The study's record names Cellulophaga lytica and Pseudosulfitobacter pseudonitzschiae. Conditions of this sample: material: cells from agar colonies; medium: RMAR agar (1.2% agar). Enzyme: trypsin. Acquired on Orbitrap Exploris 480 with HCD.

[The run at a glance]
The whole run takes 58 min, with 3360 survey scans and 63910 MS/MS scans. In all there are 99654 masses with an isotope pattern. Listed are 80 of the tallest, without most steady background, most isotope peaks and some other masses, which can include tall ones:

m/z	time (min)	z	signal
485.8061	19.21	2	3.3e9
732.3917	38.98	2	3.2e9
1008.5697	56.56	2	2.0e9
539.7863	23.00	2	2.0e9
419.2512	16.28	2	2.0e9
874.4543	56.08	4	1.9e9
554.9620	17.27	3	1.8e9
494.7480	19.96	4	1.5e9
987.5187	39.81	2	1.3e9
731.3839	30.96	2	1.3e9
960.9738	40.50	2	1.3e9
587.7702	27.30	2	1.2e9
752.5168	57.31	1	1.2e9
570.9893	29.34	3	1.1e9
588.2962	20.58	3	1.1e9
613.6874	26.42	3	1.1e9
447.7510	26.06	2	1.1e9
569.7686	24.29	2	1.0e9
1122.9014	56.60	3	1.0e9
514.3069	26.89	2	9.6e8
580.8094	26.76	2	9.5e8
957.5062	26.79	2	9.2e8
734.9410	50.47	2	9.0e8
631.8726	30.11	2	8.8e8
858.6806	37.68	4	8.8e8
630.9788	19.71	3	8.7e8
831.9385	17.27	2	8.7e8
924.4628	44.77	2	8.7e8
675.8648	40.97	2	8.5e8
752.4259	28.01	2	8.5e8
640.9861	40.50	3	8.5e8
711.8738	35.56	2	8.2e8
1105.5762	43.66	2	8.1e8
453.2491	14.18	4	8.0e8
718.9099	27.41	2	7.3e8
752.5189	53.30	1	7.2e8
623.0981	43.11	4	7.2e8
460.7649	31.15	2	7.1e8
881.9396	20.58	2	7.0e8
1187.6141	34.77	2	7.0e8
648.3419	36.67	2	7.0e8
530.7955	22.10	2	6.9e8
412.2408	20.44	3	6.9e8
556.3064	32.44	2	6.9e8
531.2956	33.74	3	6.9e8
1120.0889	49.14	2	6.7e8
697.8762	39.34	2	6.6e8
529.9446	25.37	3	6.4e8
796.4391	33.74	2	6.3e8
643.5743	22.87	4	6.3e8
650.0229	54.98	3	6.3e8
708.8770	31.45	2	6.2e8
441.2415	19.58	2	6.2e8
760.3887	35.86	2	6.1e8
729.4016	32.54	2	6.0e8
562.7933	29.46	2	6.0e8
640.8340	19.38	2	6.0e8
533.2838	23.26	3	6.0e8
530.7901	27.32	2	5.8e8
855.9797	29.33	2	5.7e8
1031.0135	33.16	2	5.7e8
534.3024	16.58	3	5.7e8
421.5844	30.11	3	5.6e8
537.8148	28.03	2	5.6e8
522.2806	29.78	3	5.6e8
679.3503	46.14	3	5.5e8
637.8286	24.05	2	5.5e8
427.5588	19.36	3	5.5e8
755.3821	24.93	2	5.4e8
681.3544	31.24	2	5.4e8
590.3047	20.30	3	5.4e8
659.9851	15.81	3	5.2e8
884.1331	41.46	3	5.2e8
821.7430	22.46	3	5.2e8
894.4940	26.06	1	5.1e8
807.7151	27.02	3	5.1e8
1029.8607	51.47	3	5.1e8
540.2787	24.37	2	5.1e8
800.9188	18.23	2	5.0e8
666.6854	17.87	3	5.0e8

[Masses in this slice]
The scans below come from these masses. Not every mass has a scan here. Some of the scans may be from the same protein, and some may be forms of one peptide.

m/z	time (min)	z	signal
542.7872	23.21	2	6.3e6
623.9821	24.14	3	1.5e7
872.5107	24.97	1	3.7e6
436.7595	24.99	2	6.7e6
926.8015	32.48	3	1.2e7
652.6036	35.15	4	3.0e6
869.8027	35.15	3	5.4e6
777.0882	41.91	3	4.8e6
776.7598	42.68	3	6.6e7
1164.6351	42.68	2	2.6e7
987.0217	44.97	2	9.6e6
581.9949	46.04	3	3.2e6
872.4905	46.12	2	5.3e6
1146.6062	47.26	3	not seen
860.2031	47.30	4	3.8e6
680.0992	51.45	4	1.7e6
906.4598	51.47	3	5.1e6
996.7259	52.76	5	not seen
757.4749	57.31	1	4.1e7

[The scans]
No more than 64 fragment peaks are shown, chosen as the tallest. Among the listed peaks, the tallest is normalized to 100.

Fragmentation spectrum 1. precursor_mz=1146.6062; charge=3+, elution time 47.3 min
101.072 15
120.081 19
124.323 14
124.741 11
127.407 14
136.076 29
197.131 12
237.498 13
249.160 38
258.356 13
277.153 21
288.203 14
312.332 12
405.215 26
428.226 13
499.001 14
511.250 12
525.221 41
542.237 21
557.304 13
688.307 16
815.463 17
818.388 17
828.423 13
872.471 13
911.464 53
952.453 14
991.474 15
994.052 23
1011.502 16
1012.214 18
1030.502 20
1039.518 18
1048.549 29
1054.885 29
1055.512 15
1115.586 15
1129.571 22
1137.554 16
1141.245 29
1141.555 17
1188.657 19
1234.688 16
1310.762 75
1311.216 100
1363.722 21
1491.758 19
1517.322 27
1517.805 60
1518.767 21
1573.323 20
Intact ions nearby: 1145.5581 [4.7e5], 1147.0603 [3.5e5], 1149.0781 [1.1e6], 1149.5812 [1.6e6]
Proposed peptide: YIQGGGGGQPFFATAGGKNPGGIAEALDKAIAYIK
Assignment confidence: 60%
Not ruled out: another sequence or form - 40%
Marked peaks: 249.16 (a_2); 136.08 (imm Y); 1517.32 (y_32++); 405.22 (b_3); 277.15 (b_2); 1188.66 (y_24++); 120.08 (imm F); 818.39 (b_9); 815.46 (y_16++); 1234.69 (y_11); 101.07 (imm Q); 872.47 (y_17++)

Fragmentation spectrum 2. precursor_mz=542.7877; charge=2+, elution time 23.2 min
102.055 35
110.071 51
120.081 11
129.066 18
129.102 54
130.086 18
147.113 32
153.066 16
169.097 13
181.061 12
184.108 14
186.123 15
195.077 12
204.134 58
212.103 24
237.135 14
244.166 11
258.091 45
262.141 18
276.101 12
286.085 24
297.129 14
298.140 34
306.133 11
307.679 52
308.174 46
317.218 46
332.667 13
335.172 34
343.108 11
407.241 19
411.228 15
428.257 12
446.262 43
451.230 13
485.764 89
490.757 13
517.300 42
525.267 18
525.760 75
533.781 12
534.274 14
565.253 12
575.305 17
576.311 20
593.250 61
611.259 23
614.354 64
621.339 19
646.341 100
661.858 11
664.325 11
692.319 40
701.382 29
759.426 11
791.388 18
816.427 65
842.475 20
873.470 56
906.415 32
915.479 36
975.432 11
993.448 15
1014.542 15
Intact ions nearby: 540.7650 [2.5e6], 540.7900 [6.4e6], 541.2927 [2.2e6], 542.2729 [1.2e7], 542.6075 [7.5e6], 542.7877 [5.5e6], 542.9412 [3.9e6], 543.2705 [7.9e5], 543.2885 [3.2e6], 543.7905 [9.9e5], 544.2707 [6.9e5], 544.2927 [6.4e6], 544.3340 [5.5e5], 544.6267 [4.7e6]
Proposed peptide: NPGGIAEALDK
Assignment confidence: 99%
Not ruled out: none
Marked peaks: 646.34 (y_6); 485.76 (y_10++); 873.47 (y_9); 129.10 (y_1-H2O); 446.26 (y_4); 102.06 (imm E); 147.11 (y_1); 212.10 (b_2); 525.27 (int. PGGIAE); 262.14 (y_2); 130.09 (y_1-NH3); 575.31 (y_5); 534.27 (parent-NH3++); 184.11 (a_2); 533.78 (parent-H2O++); 195.08 (b_2-NH3); 759.43 (y_7)

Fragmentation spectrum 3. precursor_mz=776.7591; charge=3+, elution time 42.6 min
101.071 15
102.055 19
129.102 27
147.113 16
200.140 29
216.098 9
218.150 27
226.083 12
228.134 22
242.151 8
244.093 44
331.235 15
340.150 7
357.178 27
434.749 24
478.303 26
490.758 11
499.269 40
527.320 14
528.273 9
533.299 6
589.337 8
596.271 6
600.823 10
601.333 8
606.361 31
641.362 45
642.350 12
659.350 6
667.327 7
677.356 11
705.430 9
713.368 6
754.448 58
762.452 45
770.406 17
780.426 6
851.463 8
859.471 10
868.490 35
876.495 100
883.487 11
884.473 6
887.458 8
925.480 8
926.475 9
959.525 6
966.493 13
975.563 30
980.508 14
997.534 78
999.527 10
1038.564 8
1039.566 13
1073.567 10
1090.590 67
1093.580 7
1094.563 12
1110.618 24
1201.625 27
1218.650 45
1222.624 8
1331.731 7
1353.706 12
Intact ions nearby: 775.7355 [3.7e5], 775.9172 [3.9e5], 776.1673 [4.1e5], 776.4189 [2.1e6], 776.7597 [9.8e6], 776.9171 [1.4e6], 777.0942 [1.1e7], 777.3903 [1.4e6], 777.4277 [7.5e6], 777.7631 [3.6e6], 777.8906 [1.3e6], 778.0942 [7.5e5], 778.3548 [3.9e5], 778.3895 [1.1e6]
Proposed peptide: NLKGDLLNELQDVNGVQFLAK
Assignment confidence: 99%
Not ruled out: none
Marked peaks: 876.50 (y_8); 997.53 (b_9); 1090.59 (y_10); 754.45 (b_7); 762.45 (y_7); 641.36 (b_6); 1218.65 (y_11); 244.09 (int. NE); 499.27 (b_9++); 868.49 (b_8); 606.36 (y_5); 975.56 (y_9); 200.14 (a_2); 1201.63 (y_11-NH3); 357.18 (int. LNE); 129.10 (y_1-H2O); 218.15 (y_2); 478.30 (y_4); 434.75 (b_8++); 1110.62 (b_10); 228.13 (b_2); 102.06 (imm E); 147.11 (y_1); 101.07 (imm Q); 331.24 (y_3); 980.51 (b_9-NH3); 1353.71 (b_12); 226.08 (int. NE-H2O); 677.36 (b_12++); 490.76 (b_9-NH3++); 1073.57 (y_10-NH3); 600.82 (y_11-H2O++); 859.47 (y_8-NH3); 999.53 (b_18++); 528.27 (b_5); 705.43 (y_6); 216.10 (int. NE-CO); 242.15 (int. LQ); 589.34 (y_5-NH3); 851.46 (b_8-NH3); 1331.73 (y_12)

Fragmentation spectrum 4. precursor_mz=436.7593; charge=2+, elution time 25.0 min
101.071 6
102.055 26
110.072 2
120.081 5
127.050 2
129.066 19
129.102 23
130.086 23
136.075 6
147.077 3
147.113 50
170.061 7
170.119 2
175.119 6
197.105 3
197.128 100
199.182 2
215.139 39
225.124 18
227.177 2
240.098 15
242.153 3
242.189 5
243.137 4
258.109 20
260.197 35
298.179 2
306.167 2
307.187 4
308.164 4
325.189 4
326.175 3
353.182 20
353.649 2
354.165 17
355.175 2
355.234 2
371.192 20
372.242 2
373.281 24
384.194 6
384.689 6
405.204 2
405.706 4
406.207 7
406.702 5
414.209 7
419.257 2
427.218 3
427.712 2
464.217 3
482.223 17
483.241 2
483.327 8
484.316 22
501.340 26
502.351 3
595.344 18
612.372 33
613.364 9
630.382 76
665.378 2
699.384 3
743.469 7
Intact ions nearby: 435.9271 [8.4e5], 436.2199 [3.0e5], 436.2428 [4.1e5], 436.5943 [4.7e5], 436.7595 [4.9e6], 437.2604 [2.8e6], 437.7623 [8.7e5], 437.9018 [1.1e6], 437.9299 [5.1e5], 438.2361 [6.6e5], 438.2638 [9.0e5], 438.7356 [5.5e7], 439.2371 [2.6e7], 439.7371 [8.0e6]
Proposed peptide: EIEQLLK
Assignment confidence: 99%
Not ruled out: none
Marked peaks: 630.38 (y_5); 147.11 (y_1); 215.14 (a_2); 260.20 (y_2); 612.37 (y_5-H2O); 501.34 (y_4); 102.06 (a_1); 373.28 (y_3); 130.09 (y_1-NH3); 129.10 (y_1-H2O); 484.32 (y_4-NH3); 353.18 (int. IEQ-H2O); 371.19 (int. IEQ); 258.11 (int. EQ); 225.12 (b_2-H2O); 482.22 (b_4-H2O); 354.17 (b_3-H2O); 240.10 (int. EQ-H2O); 483.33 (y_4-H2O); 743.47 (y_6); 101.07 (imm Q); 243.14 (b_2); 227.18 (int. LL); 355.23 (int. QLL); 199.18 (int. LL-CO)

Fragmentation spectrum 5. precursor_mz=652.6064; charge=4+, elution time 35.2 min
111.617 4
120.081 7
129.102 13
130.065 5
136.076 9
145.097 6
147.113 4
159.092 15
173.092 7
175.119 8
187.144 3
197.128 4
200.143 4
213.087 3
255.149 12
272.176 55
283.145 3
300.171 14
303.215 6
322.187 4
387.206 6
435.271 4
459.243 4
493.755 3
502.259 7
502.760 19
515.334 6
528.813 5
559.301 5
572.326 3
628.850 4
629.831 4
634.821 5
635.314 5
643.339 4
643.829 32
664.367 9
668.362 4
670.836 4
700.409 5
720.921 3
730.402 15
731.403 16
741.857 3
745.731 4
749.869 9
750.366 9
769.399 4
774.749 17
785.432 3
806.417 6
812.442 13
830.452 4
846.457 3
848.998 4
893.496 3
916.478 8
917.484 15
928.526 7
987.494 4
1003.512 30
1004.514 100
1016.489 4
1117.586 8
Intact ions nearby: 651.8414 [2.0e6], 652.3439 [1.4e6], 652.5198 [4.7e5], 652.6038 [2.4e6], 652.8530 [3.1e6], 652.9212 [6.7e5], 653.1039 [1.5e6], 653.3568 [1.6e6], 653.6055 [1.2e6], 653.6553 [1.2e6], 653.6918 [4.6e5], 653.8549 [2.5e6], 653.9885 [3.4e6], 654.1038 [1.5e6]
Proposed peptide: ATLSC[+71.0371]YISKELAAEKDLNAGAIVR
Assignment confidence: 90%
Not ruled out: none
Marked peaks: 774.75 (y_21+++); 812.44 (y_22+++); 664.37 (y_13++); 136.08 (imm Y); 175.12 (y_1); 928.53 (y_9); 173.09 (b_2); 515.33 (y_5); 145.10 (a_2); 700.41 (y_7); 528.81 (y_10++); 745.73 (y_20+++); 628.85 (y_12++); 720.92 (y_14++); 785.43 (y_15++)

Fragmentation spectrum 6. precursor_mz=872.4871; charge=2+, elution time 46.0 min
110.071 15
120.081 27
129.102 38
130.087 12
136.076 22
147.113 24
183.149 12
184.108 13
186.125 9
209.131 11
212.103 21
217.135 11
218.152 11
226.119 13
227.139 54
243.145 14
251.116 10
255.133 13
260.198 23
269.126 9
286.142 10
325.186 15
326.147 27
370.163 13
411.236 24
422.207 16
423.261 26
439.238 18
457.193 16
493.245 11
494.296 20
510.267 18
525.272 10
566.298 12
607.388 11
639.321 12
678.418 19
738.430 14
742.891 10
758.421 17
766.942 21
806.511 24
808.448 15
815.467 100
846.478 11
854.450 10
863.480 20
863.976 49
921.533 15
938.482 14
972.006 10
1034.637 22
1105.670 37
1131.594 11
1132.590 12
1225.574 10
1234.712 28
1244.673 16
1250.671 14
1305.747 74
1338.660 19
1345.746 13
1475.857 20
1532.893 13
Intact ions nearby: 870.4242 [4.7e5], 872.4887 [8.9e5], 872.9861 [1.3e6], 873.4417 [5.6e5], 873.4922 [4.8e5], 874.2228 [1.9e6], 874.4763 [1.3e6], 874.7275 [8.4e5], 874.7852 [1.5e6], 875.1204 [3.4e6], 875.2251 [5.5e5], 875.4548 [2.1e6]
Against scan 2, the neutral mass is about 659.40 Da heavier. Shared peaks include that scan's b_2 and y_1. Shifted by that mass: scan 2's y_2 to 921.53 (y_8 here), y_4 to 1105.67 (y_10 here), y_5 to 1234.71 (y_11 here), y_6 to 1305.75 (y_12 here), y_9 to 1532.89 (y_15 here).
Proposed peptide: NPGGIAEALDKAIAYIK
Assignment confidence: 99%
Not ruled out: none
Marked peaks: 815.47 (y_16++); 1305.75 (y_12); 863.98 (parent-NH3++); 129.10 (y_1-H2O); 1105.67 (y_10); 1234.71 (y_11); 326.15 (b_4); 423.26 (y_3); 147.11 (y_1); 806.51 (y_7); 411.24 (a_5); 260.20 (y_2); 136.08 (imm Y); 1034.64 (y_9); 766.94 (y_15++); 212.10 (b_2); 494.30 (y_4); 1475.86 (y_14); 863.48 (parent-H2O++); 678.42 (y_6); 439.24 (b_5); 510.27 (b_6); 758.42 (y_15-NH3++); 422.21 (b_5-NH3); 325.19 (int. PGGI); 921.53 (y_8); 738.43 (y_14++); 1250.67 (b_13); 184.11 (a_2); 1532.89 (y_15); 639.32 (b_7); 130.09 (y_1-NH3); 493.25 (b_6-NH3); 607.39 (y_5); 251.12 (b_3-H2O); 525.27 (b_11-NH3++); 742.89 (b_15++); 269.13 (b_3)

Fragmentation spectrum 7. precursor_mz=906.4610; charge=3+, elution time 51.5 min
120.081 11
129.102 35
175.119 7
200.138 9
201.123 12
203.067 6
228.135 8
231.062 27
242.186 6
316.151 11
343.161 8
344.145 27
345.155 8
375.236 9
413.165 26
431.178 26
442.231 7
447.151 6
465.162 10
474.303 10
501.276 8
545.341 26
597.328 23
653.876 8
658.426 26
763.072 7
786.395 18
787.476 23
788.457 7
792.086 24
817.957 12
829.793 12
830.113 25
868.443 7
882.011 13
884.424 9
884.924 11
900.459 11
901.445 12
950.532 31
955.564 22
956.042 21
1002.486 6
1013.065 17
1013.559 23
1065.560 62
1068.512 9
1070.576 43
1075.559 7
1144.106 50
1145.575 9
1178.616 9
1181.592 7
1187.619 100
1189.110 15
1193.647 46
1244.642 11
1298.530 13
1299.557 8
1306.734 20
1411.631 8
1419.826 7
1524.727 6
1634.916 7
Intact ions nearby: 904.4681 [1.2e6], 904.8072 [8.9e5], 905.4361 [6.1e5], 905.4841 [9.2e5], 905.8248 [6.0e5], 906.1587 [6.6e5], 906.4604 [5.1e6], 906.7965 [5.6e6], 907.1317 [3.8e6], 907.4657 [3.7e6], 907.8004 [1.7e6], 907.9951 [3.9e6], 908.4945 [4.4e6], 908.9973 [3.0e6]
Proposed peptide: DDISFDDFKSQIIKDYEIAVLSR
Assignment confidence: 99%
Not ruled out: none
Marked peaks: 1187.62 (y_20++); 1065.56 (y_9); 1144.11 (y_19++); 1193.65 (y_10); 1070.58 (y_18++); 950.53 (y_8); 231.06 (b_2); 344.15 (b_3); 545.34 (y_5); 658.43 (y_6); 431.18 (b_4); 413.17 (b_4-H2O); 792.09 (y_20+++); 1013.56 (y_17++ isotope); 787.48 (y_7); 597.33 (y_10++); 1306.73 (y_11); 1013.07 (y_17++); 882.01 (y_15++); 201.12 (int. IS); 817.96 (y_14++); 316.15 (a_3); 900.46 (parent-H2O+++); 120.08 (imm F); 884.92 (b_15++ isotope); 465.16 (int. SFDD); 474.30 (y_4); 884.42 (b_15++); 375.24 (y_3); 1178.62 (y_20-H2O++); 1411.63 (b_12); 653.88 (y_11++); 175.12 (y_1); 1419.83 (y_12); 1634.92 (y_14); 1524.73 (b_13); 203.07 (a_2); 242.19 (int. IK)

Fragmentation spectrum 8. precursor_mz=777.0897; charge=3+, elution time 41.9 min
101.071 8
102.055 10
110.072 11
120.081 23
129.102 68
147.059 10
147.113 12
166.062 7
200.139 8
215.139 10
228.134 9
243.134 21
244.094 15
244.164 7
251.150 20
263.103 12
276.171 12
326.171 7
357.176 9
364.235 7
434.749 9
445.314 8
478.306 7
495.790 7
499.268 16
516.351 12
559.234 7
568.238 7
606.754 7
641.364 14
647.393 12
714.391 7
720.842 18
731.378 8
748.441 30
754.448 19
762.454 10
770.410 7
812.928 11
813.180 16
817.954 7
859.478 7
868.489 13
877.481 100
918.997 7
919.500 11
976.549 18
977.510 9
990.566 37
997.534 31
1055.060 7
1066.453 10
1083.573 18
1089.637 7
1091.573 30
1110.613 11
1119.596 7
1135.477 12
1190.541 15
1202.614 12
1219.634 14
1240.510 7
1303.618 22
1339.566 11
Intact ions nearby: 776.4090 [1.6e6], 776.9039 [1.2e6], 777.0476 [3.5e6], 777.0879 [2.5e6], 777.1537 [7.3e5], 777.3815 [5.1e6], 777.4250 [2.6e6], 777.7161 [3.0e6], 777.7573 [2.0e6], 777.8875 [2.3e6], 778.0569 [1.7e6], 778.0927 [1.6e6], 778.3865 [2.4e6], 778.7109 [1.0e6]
Relative to scan 3, this peptide measures about 0.99 Da heavier. Shared peaks include scan 3's b_8, b_8++, b_9, b_9++, b_10, y_1, y_4 and y_7. Shifted by that mass: scan 3's y_8 to 877.48, y_9 to 976.55, y_10 to 1091.57, y_11 to 1219.63.
Proposed peptide: NLKGDLLNELQDVN[Deamidated]GVQFLAK
Assignment confidence: 99%
Not ruled out: none
Marked peaks: 877.48 (y_8); 129.10 (y_1-H2O); 997.53 (b_9); 1091.57 (y_10); 120.08 (imm F); 243.13 (int. EL); 754.45 (b_7); 976.55 (y_9); 499.27 (b_9++); 244.09 (int. NE); 1219.63 (y_11); 641.36 (b_6); 868.49 (b_8); 1202.61 (y_11-NH3); 147.11 (y_1); 1110.61 (b_10); 762.45 (y_7); 102.06 (imm E); 215.14 (int. EL-CO); 434.75 (b_8++); 357.18 (int. LNE); 228.13 (b_2); 731.38 (y_13++); 200.14 (a_2); 101.07 (imm Q); 478.31 (y_4)

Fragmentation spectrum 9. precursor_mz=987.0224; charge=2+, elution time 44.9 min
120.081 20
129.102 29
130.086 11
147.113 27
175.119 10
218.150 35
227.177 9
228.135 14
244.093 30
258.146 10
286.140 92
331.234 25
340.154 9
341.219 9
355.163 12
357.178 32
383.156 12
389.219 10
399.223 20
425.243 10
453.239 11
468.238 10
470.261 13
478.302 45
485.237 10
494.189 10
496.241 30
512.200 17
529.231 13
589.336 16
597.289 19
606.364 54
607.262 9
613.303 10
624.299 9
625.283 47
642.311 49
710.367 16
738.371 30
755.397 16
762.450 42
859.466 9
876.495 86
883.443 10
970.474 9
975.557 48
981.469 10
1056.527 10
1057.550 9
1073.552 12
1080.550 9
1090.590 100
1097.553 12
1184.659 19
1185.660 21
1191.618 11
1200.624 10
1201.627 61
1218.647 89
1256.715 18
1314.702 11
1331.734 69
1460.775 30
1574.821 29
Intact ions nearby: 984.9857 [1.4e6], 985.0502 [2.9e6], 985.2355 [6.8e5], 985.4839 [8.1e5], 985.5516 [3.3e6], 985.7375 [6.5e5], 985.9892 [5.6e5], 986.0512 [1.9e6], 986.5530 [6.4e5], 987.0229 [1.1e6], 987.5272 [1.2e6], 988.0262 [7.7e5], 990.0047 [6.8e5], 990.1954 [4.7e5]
Compared with scan 3, the neutral mass is about 355.23 Da lighter. The peaks in common include scan 3's y_4, y_5, y_7, y_8, y_9, y_10, y_11 and y_12. Moved by the same mass: that scan's b_6 to 286.14 (b_3 here), b_7 to 399.22 (b_4 here), b_9 to 642.31 (b_6 here), b_10 to 755.40 (b_7 here).
Proposed peptide: GDLLNELQDVNGVQFLAK
Assignment confidence: 99%
Not ruled out: none
Marked peaks: 1090.59 (y_10); 286.14 (b_3); 1218.65 (y_11); 876.50 (y_8); 1331.73 (y_12); 1201.63 (y_11-NH3); 606.36 (y_5); 642.31 (b_6); 975.56 (y_9); 625.28 (b_6-NH3); 478.30 (y_4); 762.45 (y_7); 218.15 (y_2); 357.18 (int. LNE); 496.24 (b_5-NH3); 738.37 (b_7-NH3); 1460.78 (y_13); 244.09 (int. NE); 1574.82 (y_14); 129.10 (y_1-H2O); 147.11 (y_1); 331.23 (y_3); 399.22 (b_4); 120.08 (imm F); 589.34 (y_5-NH3); 755.40 (b_7); 228.14 (int. LN); 470.26 (int. LLNE); 1097.55 (b_10); 130.09 (y_1-NH3); 1314.70 (y_12-NH3); 389.22 (int. QFL); 485.24 (int. NELQ); 258.15 (a_3); 624.30 (b_6-H2O); 341.22 (int. LLN); 227.18 (int. LL); 859.47 (y_8-NH3)

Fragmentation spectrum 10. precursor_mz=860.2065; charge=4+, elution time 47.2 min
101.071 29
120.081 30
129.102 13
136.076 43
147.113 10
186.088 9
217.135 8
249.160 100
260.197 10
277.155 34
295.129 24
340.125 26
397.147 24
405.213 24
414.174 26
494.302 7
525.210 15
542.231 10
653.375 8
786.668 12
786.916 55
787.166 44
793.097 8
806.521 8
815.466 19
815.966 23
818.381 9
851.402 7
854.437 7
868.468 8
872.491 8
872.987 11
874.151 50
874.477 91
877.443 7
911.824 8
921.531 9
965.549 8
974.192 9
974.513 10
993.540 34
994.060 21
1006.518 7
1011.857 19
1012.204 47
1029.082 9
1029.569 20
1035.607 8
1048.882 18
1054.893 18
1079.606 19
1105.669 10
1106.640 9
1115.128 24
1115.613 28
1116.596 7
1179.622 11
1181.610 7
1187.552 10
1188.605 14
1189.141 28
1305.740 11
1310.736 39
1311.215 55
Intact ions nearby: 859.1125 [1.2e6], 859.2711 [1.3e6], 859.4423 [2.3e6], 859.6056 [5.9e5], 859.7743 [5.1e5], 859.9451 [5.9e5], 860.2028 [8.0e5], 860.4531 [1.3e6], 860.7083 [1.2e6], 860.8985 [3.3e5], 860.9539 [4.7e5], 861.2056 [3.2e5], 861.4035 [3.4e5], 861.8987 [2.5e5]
Compared with scan 6, this peptide measures about 1693.84 Da heavier. The peaks in common include that scan's y_1, y_2, y_4, y_7, y_8, y_10, y_12 and y_16++.
Proposed peptide: YIQGGGGGQPFFATAGGKNPGGIAEALDKAIAYIK
Assignment confidence: 90%
Not ruled out: none
Marked peaks: 249.16 (a_2); 874.15 (y_26+++); 136.08 (imm Y); 1310.74 (y_26++); 993.54 (y_20++); 277.16 (b_2); 120.08 (imm F); 101.07 (imm Q); 405.21 (b_3); 1115.13 (y_23++); 815.97 (y_16++ isotope); 1079.61 (y_22++); 1011.86 (y_32+++); 815.47 (y_16++); 129.10 (y_1-H2O); 1179.62 (y_24-H2O++); 872.99 (y_17++ isotope); 1305.74 (y_12); 1105.67 (y_10); 260.20 (y_2); 147.11 (y_1); 1029.08 (y_21++); 186.09 (int. QG); 818.38 (b_9); 921.53 (y_8); 806.52 (y_7); 872.49 (y_17++); 653.38 (y_12++); 494.30 (y_4)

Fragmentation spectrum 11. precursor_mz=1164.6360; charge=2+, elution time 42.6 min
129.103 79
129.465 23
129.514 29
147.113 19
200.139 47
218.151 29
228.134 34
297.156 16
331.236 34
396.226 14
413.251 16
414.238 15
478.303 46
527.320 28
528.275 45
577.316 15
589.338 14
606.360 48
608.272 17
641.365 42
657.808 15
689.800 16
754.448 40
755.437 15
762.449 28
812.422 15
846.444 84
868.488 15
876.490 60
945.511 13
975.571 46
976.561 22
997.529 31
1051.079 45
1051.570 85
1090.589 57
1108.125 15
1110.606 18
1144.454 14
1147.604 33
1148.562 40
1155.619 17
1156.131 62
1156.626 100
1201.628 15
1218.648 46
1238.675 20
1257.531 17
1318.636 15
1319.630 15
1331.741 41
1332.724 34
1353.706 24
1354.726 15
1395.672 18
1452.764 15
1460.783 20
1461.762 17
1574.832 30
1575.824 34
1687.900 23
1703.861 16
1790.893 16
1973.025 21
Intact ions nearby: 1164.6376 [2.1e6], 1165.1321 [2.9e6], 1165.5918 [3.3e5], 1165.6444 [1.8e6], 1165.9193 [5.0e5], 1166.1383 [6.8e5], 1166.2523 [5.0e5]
The same neutral mass as scan 3, in a different charge state and at about the same time. Recurring here: that scan's y_4, y_5, y_7, y_8, y_9, y_10, y_11 and y_12.
Proposed peptide: NLKGDLLNELQDVNGVQFLAK
Assignment confidence: 99%
Not ruled out: none
Marked peaks: 1156.63 (parent-NH3++ isotope); 129.10 (y_1-H2O); 1156.13 (parent-NH3++); 876.49 (y_8); 1090.59 (y_10); 606.36 (y_5); 200.14 (a_2); 1218.65 (y_11); 478.30 (y_4); 975.57 (y_9); 1051.08 (y_19++); 528.28 (b_5); 641.37 (b_6); 1331.74 (y_12); 754.45 (b_7); 228.13 (b_2); 1575.82 (y_14 isotope); 331.24 (y_3); 997.53 (b_9); 1574.83 (y_14); 218.15 (y_2); 762.45 (y_7); 1353.71 (b_12); 1687.90 (y_15); 1973.03 (y_18); 1460.78 (y_13); 1238.68 (b_11); 147.11 (y_1); 1110.61 (b_10); 1155.62 (parent-H2O++); 413.25 (b_4); 1201.63 (y_11-NH3); 414.24 (int. LKGD); 812.42 (b_15++); 1452.76 (b_13); 868.49 (b_8); 589.34 (y_5-NH3); 396.23 (b_4-NH3)

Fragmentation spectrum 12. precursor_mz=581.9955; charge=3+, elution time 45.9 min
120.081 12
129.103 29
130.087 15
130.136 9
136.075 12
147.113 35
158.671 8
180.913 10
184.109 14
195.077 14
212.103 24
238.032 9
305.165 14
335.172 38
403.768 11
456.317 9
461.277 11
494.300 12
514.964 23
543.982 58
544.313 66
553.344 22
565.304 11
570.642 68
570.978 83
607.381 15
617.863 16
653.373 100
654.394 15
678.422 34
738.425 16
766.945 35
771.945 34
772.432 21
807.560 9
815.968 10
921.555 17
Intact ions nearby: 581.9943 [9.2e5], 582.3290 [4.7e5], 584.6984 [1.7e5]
The same neutral mass as scan 6, in a different charge state and at about the same time. Recurring here: scan 6's b_2, y_1, y_4, y_5, y_6, y_14++ and y_15++.
Proposed peptide: NPGGIAEALDKAIAYIK
Assignment confidence: 99%
Not ruled out: none
Marked peaks: 653.37 (y_12++); 544.31 (y_16+++ isotope); 543.98 (y_16+++); 766.95 (y_15++); 147.11 (y_1); 678.42 (y_6); 129.10 (y_1-H2O); 212.10 (b_2); 553.34 (y_10++); 921.56 (y_8); 738.43 (y_14++); 617.86 (y_11++); 130.09 (y_1-NH3); 607.38 (y_5); 195.08 (b_2-NH3); 184.11 (a_2); 136.08 (imm Y); 494.30 (y_4); 403.77 (y_7++); 461.28 (y_8++)

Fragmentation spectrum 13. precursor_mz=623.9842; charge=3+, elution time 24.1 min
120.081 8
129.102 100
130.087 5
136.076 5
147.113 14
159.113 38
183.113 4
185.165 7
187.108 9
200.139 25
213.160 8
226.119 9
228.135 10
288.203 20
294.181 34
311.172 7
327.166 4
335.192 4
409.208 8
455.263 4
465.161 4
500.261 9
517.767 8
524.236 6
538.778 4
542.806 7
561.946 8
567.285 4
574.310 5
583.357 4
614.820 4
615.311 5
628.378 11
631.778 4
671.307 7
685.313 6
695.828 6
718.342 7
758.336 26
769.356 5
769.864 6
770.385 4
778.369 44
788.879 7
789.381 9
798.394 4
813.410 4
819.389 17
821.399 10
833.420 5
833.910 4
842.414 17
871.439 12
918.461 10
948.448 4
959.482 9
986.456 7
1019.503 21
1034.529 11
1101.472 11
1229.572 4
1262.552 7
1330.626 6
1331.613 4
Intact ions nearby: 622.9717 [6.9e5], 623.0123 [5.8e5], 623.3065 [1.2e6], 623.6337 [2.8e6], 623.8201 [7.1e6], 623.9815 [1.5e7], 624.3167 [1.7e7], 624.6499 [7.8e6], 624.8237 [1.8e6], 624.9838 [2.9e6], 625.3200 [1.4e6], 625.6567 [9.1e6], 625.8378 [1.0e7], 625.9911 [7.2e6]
Proposed peptide: SVKPQTKDDISFDDFK
Assignment confidence: 90%
Not ruled out: none
Marked peaks: 129.10 (y_1-H2O); 778.37 (y_13++); 159.11 (a_2); 294.18 (y_2); 758.34 (y_6); 842.41 (y_14++); 147.11 (y_1); 1101.47 (y_9); 500.26 (b_9++); 226.12 (int. PQ); 789.38 (b_14++ isotope); 187.11 (b_2); 120.08 (imm F); 409.21 (y_3); 561.95 (y_14+++); 788.88 (b_14++); 986.46 (y_8); 671.31 (y_5); 769.86 (y_13-H2O++ isotope); 1330.63 (y_11); 685.31 (int. PQTKDD); 524.24 (y_4); 769.36 (y_13-H2O++); 130.09 (y_1-NH3); 833.42 (y_14-H2O++); 327.17 (int. PQT); 455.26 (int. KPQT); 833.91 (y_14-NH3++); 465.16 (int. SFDD); 1229.57 (y_10)

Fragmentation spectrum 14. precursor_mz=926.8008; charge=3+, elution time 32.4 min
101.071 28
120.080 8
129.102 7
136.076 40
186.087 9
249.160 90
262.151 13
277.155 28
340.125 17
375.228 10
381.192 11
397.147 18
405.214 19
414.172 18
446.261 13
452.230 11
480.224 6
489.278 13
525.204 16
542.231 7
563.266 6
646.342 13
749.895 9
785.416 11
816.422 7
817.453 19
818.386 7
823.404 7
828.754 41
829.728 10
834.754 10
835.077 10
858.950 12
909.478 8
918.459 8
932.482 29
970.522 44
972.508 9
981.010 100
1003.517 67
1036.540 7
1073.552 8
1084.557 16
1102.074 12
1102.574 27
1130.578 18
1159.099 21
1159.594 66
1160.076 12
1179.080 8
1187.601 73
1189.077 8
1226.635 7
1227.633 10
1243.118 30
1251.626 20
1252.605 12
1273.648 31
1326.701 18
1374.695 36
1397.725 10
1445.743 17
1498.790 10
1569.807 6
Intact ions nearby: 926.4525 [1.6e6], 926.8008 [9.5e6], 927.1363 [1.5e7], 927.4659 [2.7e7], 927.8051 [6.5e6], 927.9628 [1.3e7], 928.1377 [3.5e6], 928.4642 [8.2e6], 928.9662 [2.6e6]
Against scan 10, this peptide measures about 659.42 Da lighter. The peaks in common include scan 10's b_2, b_3 and b_9. Shifted by that mass, divided by the ion's charge: scan 10's y_10 to 446.26 (y_4 here), y_22++ to 749.90 (y_16++ here), y_23++ to 785.42 (y_17++ here), y_26++ to 981.01 (y_20++ here).
Proposed peptide: YIQGGGGGQPFFATAGGKNPGGIAEALDK
Assignment confidence: 99%
Not ruled out: none
Marked peaks: 981.01 (y_20++); 249.16 (a_2); 1187.60 (y_26++); 970.52 (y_10); 136.08 (imm Y); 1243.12 (y_27-NH3++); 932.48 (y_19++); 277.16 (b_2); 101.07 (imm Q); 1102.57 (y_23++ isotope); 1159.10 (y_25++); 1251.63 (y_27++); 405.21 (b_3); 1326.70 (y_14); 1130.58 (y_24++); 1084.56 (y_11); 446.26 (y_4); 646.34 (y_6); 858.95 (y_18++); 1102.07 (y_23++); 785.42 (y_17++); 1498.79 (y_16); 834.75 (y_27+++); 1397.73 (y_15); 375.23 (y_3); 186.09 (int. QG); 749.90 (y_16++); 972.51 (y_20-NH3++); 1073.55 (y_22++); 120.08 (imm F); 1179.08 (y_26-NH3++); 1036.54 (y_21-NH3++); 129.10 (y_1-H2O); 818.39 (b_9); 1569.81 (y_17)
Probable second peptide in the scan: GFGFATNGVADSQINISR/2 at m/z 927.46, with 262.15 (y_2); 480.22 (b_5); 489.28 (y_4); 817.45 (y_7); 1003.52 (y_9); 1273.65 (y_12); 1374.70 (y_13); 1445.74 (y_14)

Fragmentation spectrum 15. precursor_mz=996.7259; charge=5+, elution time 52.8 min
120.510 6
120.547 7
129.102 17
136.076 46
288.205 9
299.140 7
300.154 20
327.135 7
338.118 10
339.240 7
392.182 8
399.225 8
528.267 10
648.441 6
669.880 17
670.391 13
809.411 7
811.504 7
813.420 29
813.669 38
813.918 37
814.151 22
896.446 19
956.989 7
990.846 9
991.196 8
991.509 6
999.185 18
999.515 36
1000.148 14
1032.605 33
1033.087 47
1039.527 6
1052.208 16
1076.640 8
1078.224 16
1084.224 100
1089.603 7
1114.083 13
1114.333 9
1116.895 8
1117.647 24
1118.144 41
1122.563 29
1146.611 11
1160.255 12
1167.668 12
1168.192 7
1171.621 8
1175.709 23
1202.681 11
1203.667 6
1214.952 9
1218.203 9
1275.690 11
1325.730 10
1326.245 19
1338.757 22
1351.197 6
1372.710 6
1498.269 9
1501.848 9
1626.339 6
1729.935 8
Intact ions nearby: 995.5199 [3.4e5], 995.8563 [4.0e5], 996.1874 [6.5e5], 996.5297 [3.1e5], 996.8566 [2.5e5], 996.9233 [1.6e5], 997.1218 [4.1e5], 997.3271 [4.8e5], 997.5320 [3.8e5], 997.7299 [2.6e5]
Proposed peptide: no peptide assigned

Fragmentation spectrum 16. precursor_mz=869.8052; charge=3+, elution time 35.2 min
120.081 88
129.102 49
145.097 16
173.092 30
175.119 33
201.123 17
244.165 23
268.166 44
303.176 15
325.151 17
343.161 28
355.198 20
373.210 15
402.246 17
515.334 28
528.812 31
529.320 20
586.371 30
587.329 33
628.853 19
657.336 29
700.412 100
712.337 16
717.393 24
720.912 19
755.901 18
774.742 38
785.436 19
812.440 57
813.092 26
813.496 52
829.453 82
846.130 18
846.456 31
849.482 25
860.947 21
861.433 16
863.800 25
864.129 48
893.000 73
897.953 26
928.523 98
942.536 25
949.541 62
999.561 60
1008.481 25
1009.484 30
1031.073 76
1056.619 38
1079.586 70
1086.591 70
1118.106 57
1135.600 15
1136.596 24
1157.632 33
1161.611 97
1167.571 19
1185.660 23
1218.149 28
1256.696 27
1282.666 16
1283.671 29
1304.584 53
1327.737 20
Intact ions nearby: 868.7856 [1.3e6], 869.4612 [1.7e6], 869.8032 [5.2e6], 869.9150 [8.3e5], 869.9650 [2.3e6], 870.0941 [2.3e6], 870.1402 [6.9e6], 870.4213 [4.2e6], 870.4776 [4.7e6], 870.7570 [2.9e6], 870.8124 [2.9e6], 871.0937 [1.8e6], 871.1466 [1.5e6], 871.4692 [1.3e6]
Same neutral mass as scan 5, at another charge and at about the same time. Recurring here: scan 5's y_7, y_9, y_10++, y_12++, y_14++, y_15++, y_21+++ and y_22+++.
Proposed peptide: ATLSC[+71.0371]YISKELAAEKDLNAGAIVR
Assignment confidence: 90%
Not ruled out: none
Marked peaks: 700.41 (y_7); 928.52 (y_9); 1161.61 (y_21++); 1031.07 (y_19++); 893.00 (y_17++); 949.54 (y_18++); 812.44 (y_22+++); 1118.11 (y_20++); 813.50 (y_8); 864.13 (parent-NH3+++); 268.17 (b_3-H2O); 1056.62 (y_10); 774.74 (y_21+++); 175.12 (y_1); 528.81 (y_10++); 586.37 (y_6); 173.09 (b_2); 1218.15 (y_22++); 515.33 (y_5); 343.16 (int. DLN); 1256.70 (y_12); 897.95 (b_16++); 863.80 (parent-H2O+++); 849.48 (y_16++); 1185.66 (y_11); 355.20 (b_4-H2O); 1327.74 (y_13); 785.44 (y_15++); 720.91 (y_14++); 628.85 (y_12++); 1167.57 (b_10); 201.12 (int. LS); 145.10 (a_2); 373.21 (b_4)
Probable second peptide in the scan: IGMGGAAVSSADTGEFASGIELNAVQR/3 at m/z 870.09, with 303.18 (y_2); 402.25 (y_3); 587.33 (y_5); 657.34 (b_8); 829.45 (y_7); 942.54 (y_8); 999.56 (y_9); 1086.59 (y_10); 1157.63 (y_11); 1304.58 (b_15)

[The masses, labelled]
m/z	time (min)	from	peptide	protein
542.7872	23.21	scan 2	NPGGIAEALDK	alaS
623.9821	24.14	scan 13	SVKPQTKDDISFDDFK	3-methyl-2-oxobutanoate dehydrogenase (2-methylpropanoyl-transferring) (F0RB19)
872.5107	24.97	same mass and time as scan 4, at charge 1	EIEQLLK	alaS
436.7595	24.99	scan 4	EIEQLLK	alaS
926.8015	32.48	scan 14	YIQGGGGGQPFFATAGGKNPGGIAEALDK	alaS
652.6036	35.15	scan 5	ATLSC[+71.0371]YISKELAAEKDLNAGAIVR	alaS
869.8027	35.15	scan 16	ATLSC[+71.0371]YISKELAAEKDLNAGAIVR	alaS
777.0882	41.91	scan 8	NLKGDLLNELQDVN[Deamidated]GVQFLAK	alaS
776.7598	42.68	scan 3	NLKGDLLNELQDVNGVQFLAK	alaS
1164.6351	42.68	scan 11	NLKGDLLNELQDVNGVQFLAK	alaS
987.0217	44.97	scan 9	GDLLNELQDVNGVQFLAK	alaS
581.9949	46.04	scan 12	NPGGIAEALDKAIAYIK	alaS
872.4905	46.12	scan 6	NPGGIAEALDKAIAYIK	alaS
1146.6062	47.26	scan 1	YIQGGGGGQPFFATAGGKNPGGIAEALDKAIAYIK (uncertain)	alaS, if the peptide is right
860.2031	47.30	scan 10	YIQGGGGGQPFFATAGGKNPGGIAEALDKAIAYIK	alaS
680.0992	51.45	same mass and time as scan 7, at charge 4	DDISFDDFKSQIIKDYEIAVLSR	3-methyl-2-oxobutanoate dehydrogenase (2-methylpropanoyl-transferring) (F0RB19)
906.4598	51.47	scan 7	DDISFDDFKSQIIKDYEIAVLSR	3-methyl-2-oxobutanoate dehydrogenase (2-methylpropanoyl-transferring) (F0RB19)
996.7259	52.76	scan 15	unassigned	-
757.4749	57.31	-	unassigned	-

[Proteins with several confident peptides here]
- Scans 2, 3, 4, 5, 6, 8, 9, 10, 11, 12, 14 and 16: 8 peptides of Alanine--tRNA ligase (alaS, F0RBR1). These scans cover residues 743-749, 754-774, 809-832 and 837-871 of its 871 residues. Scan 1 may belong here too.
- Scans 7 and 13: 2 peptides of 3-methyl-2-oxobutanoate dehydrogenase (2-methylpropanoyl-transferring) (Celly_2779, F0RB19). These scans cover residues 2-31 of its 803 residues.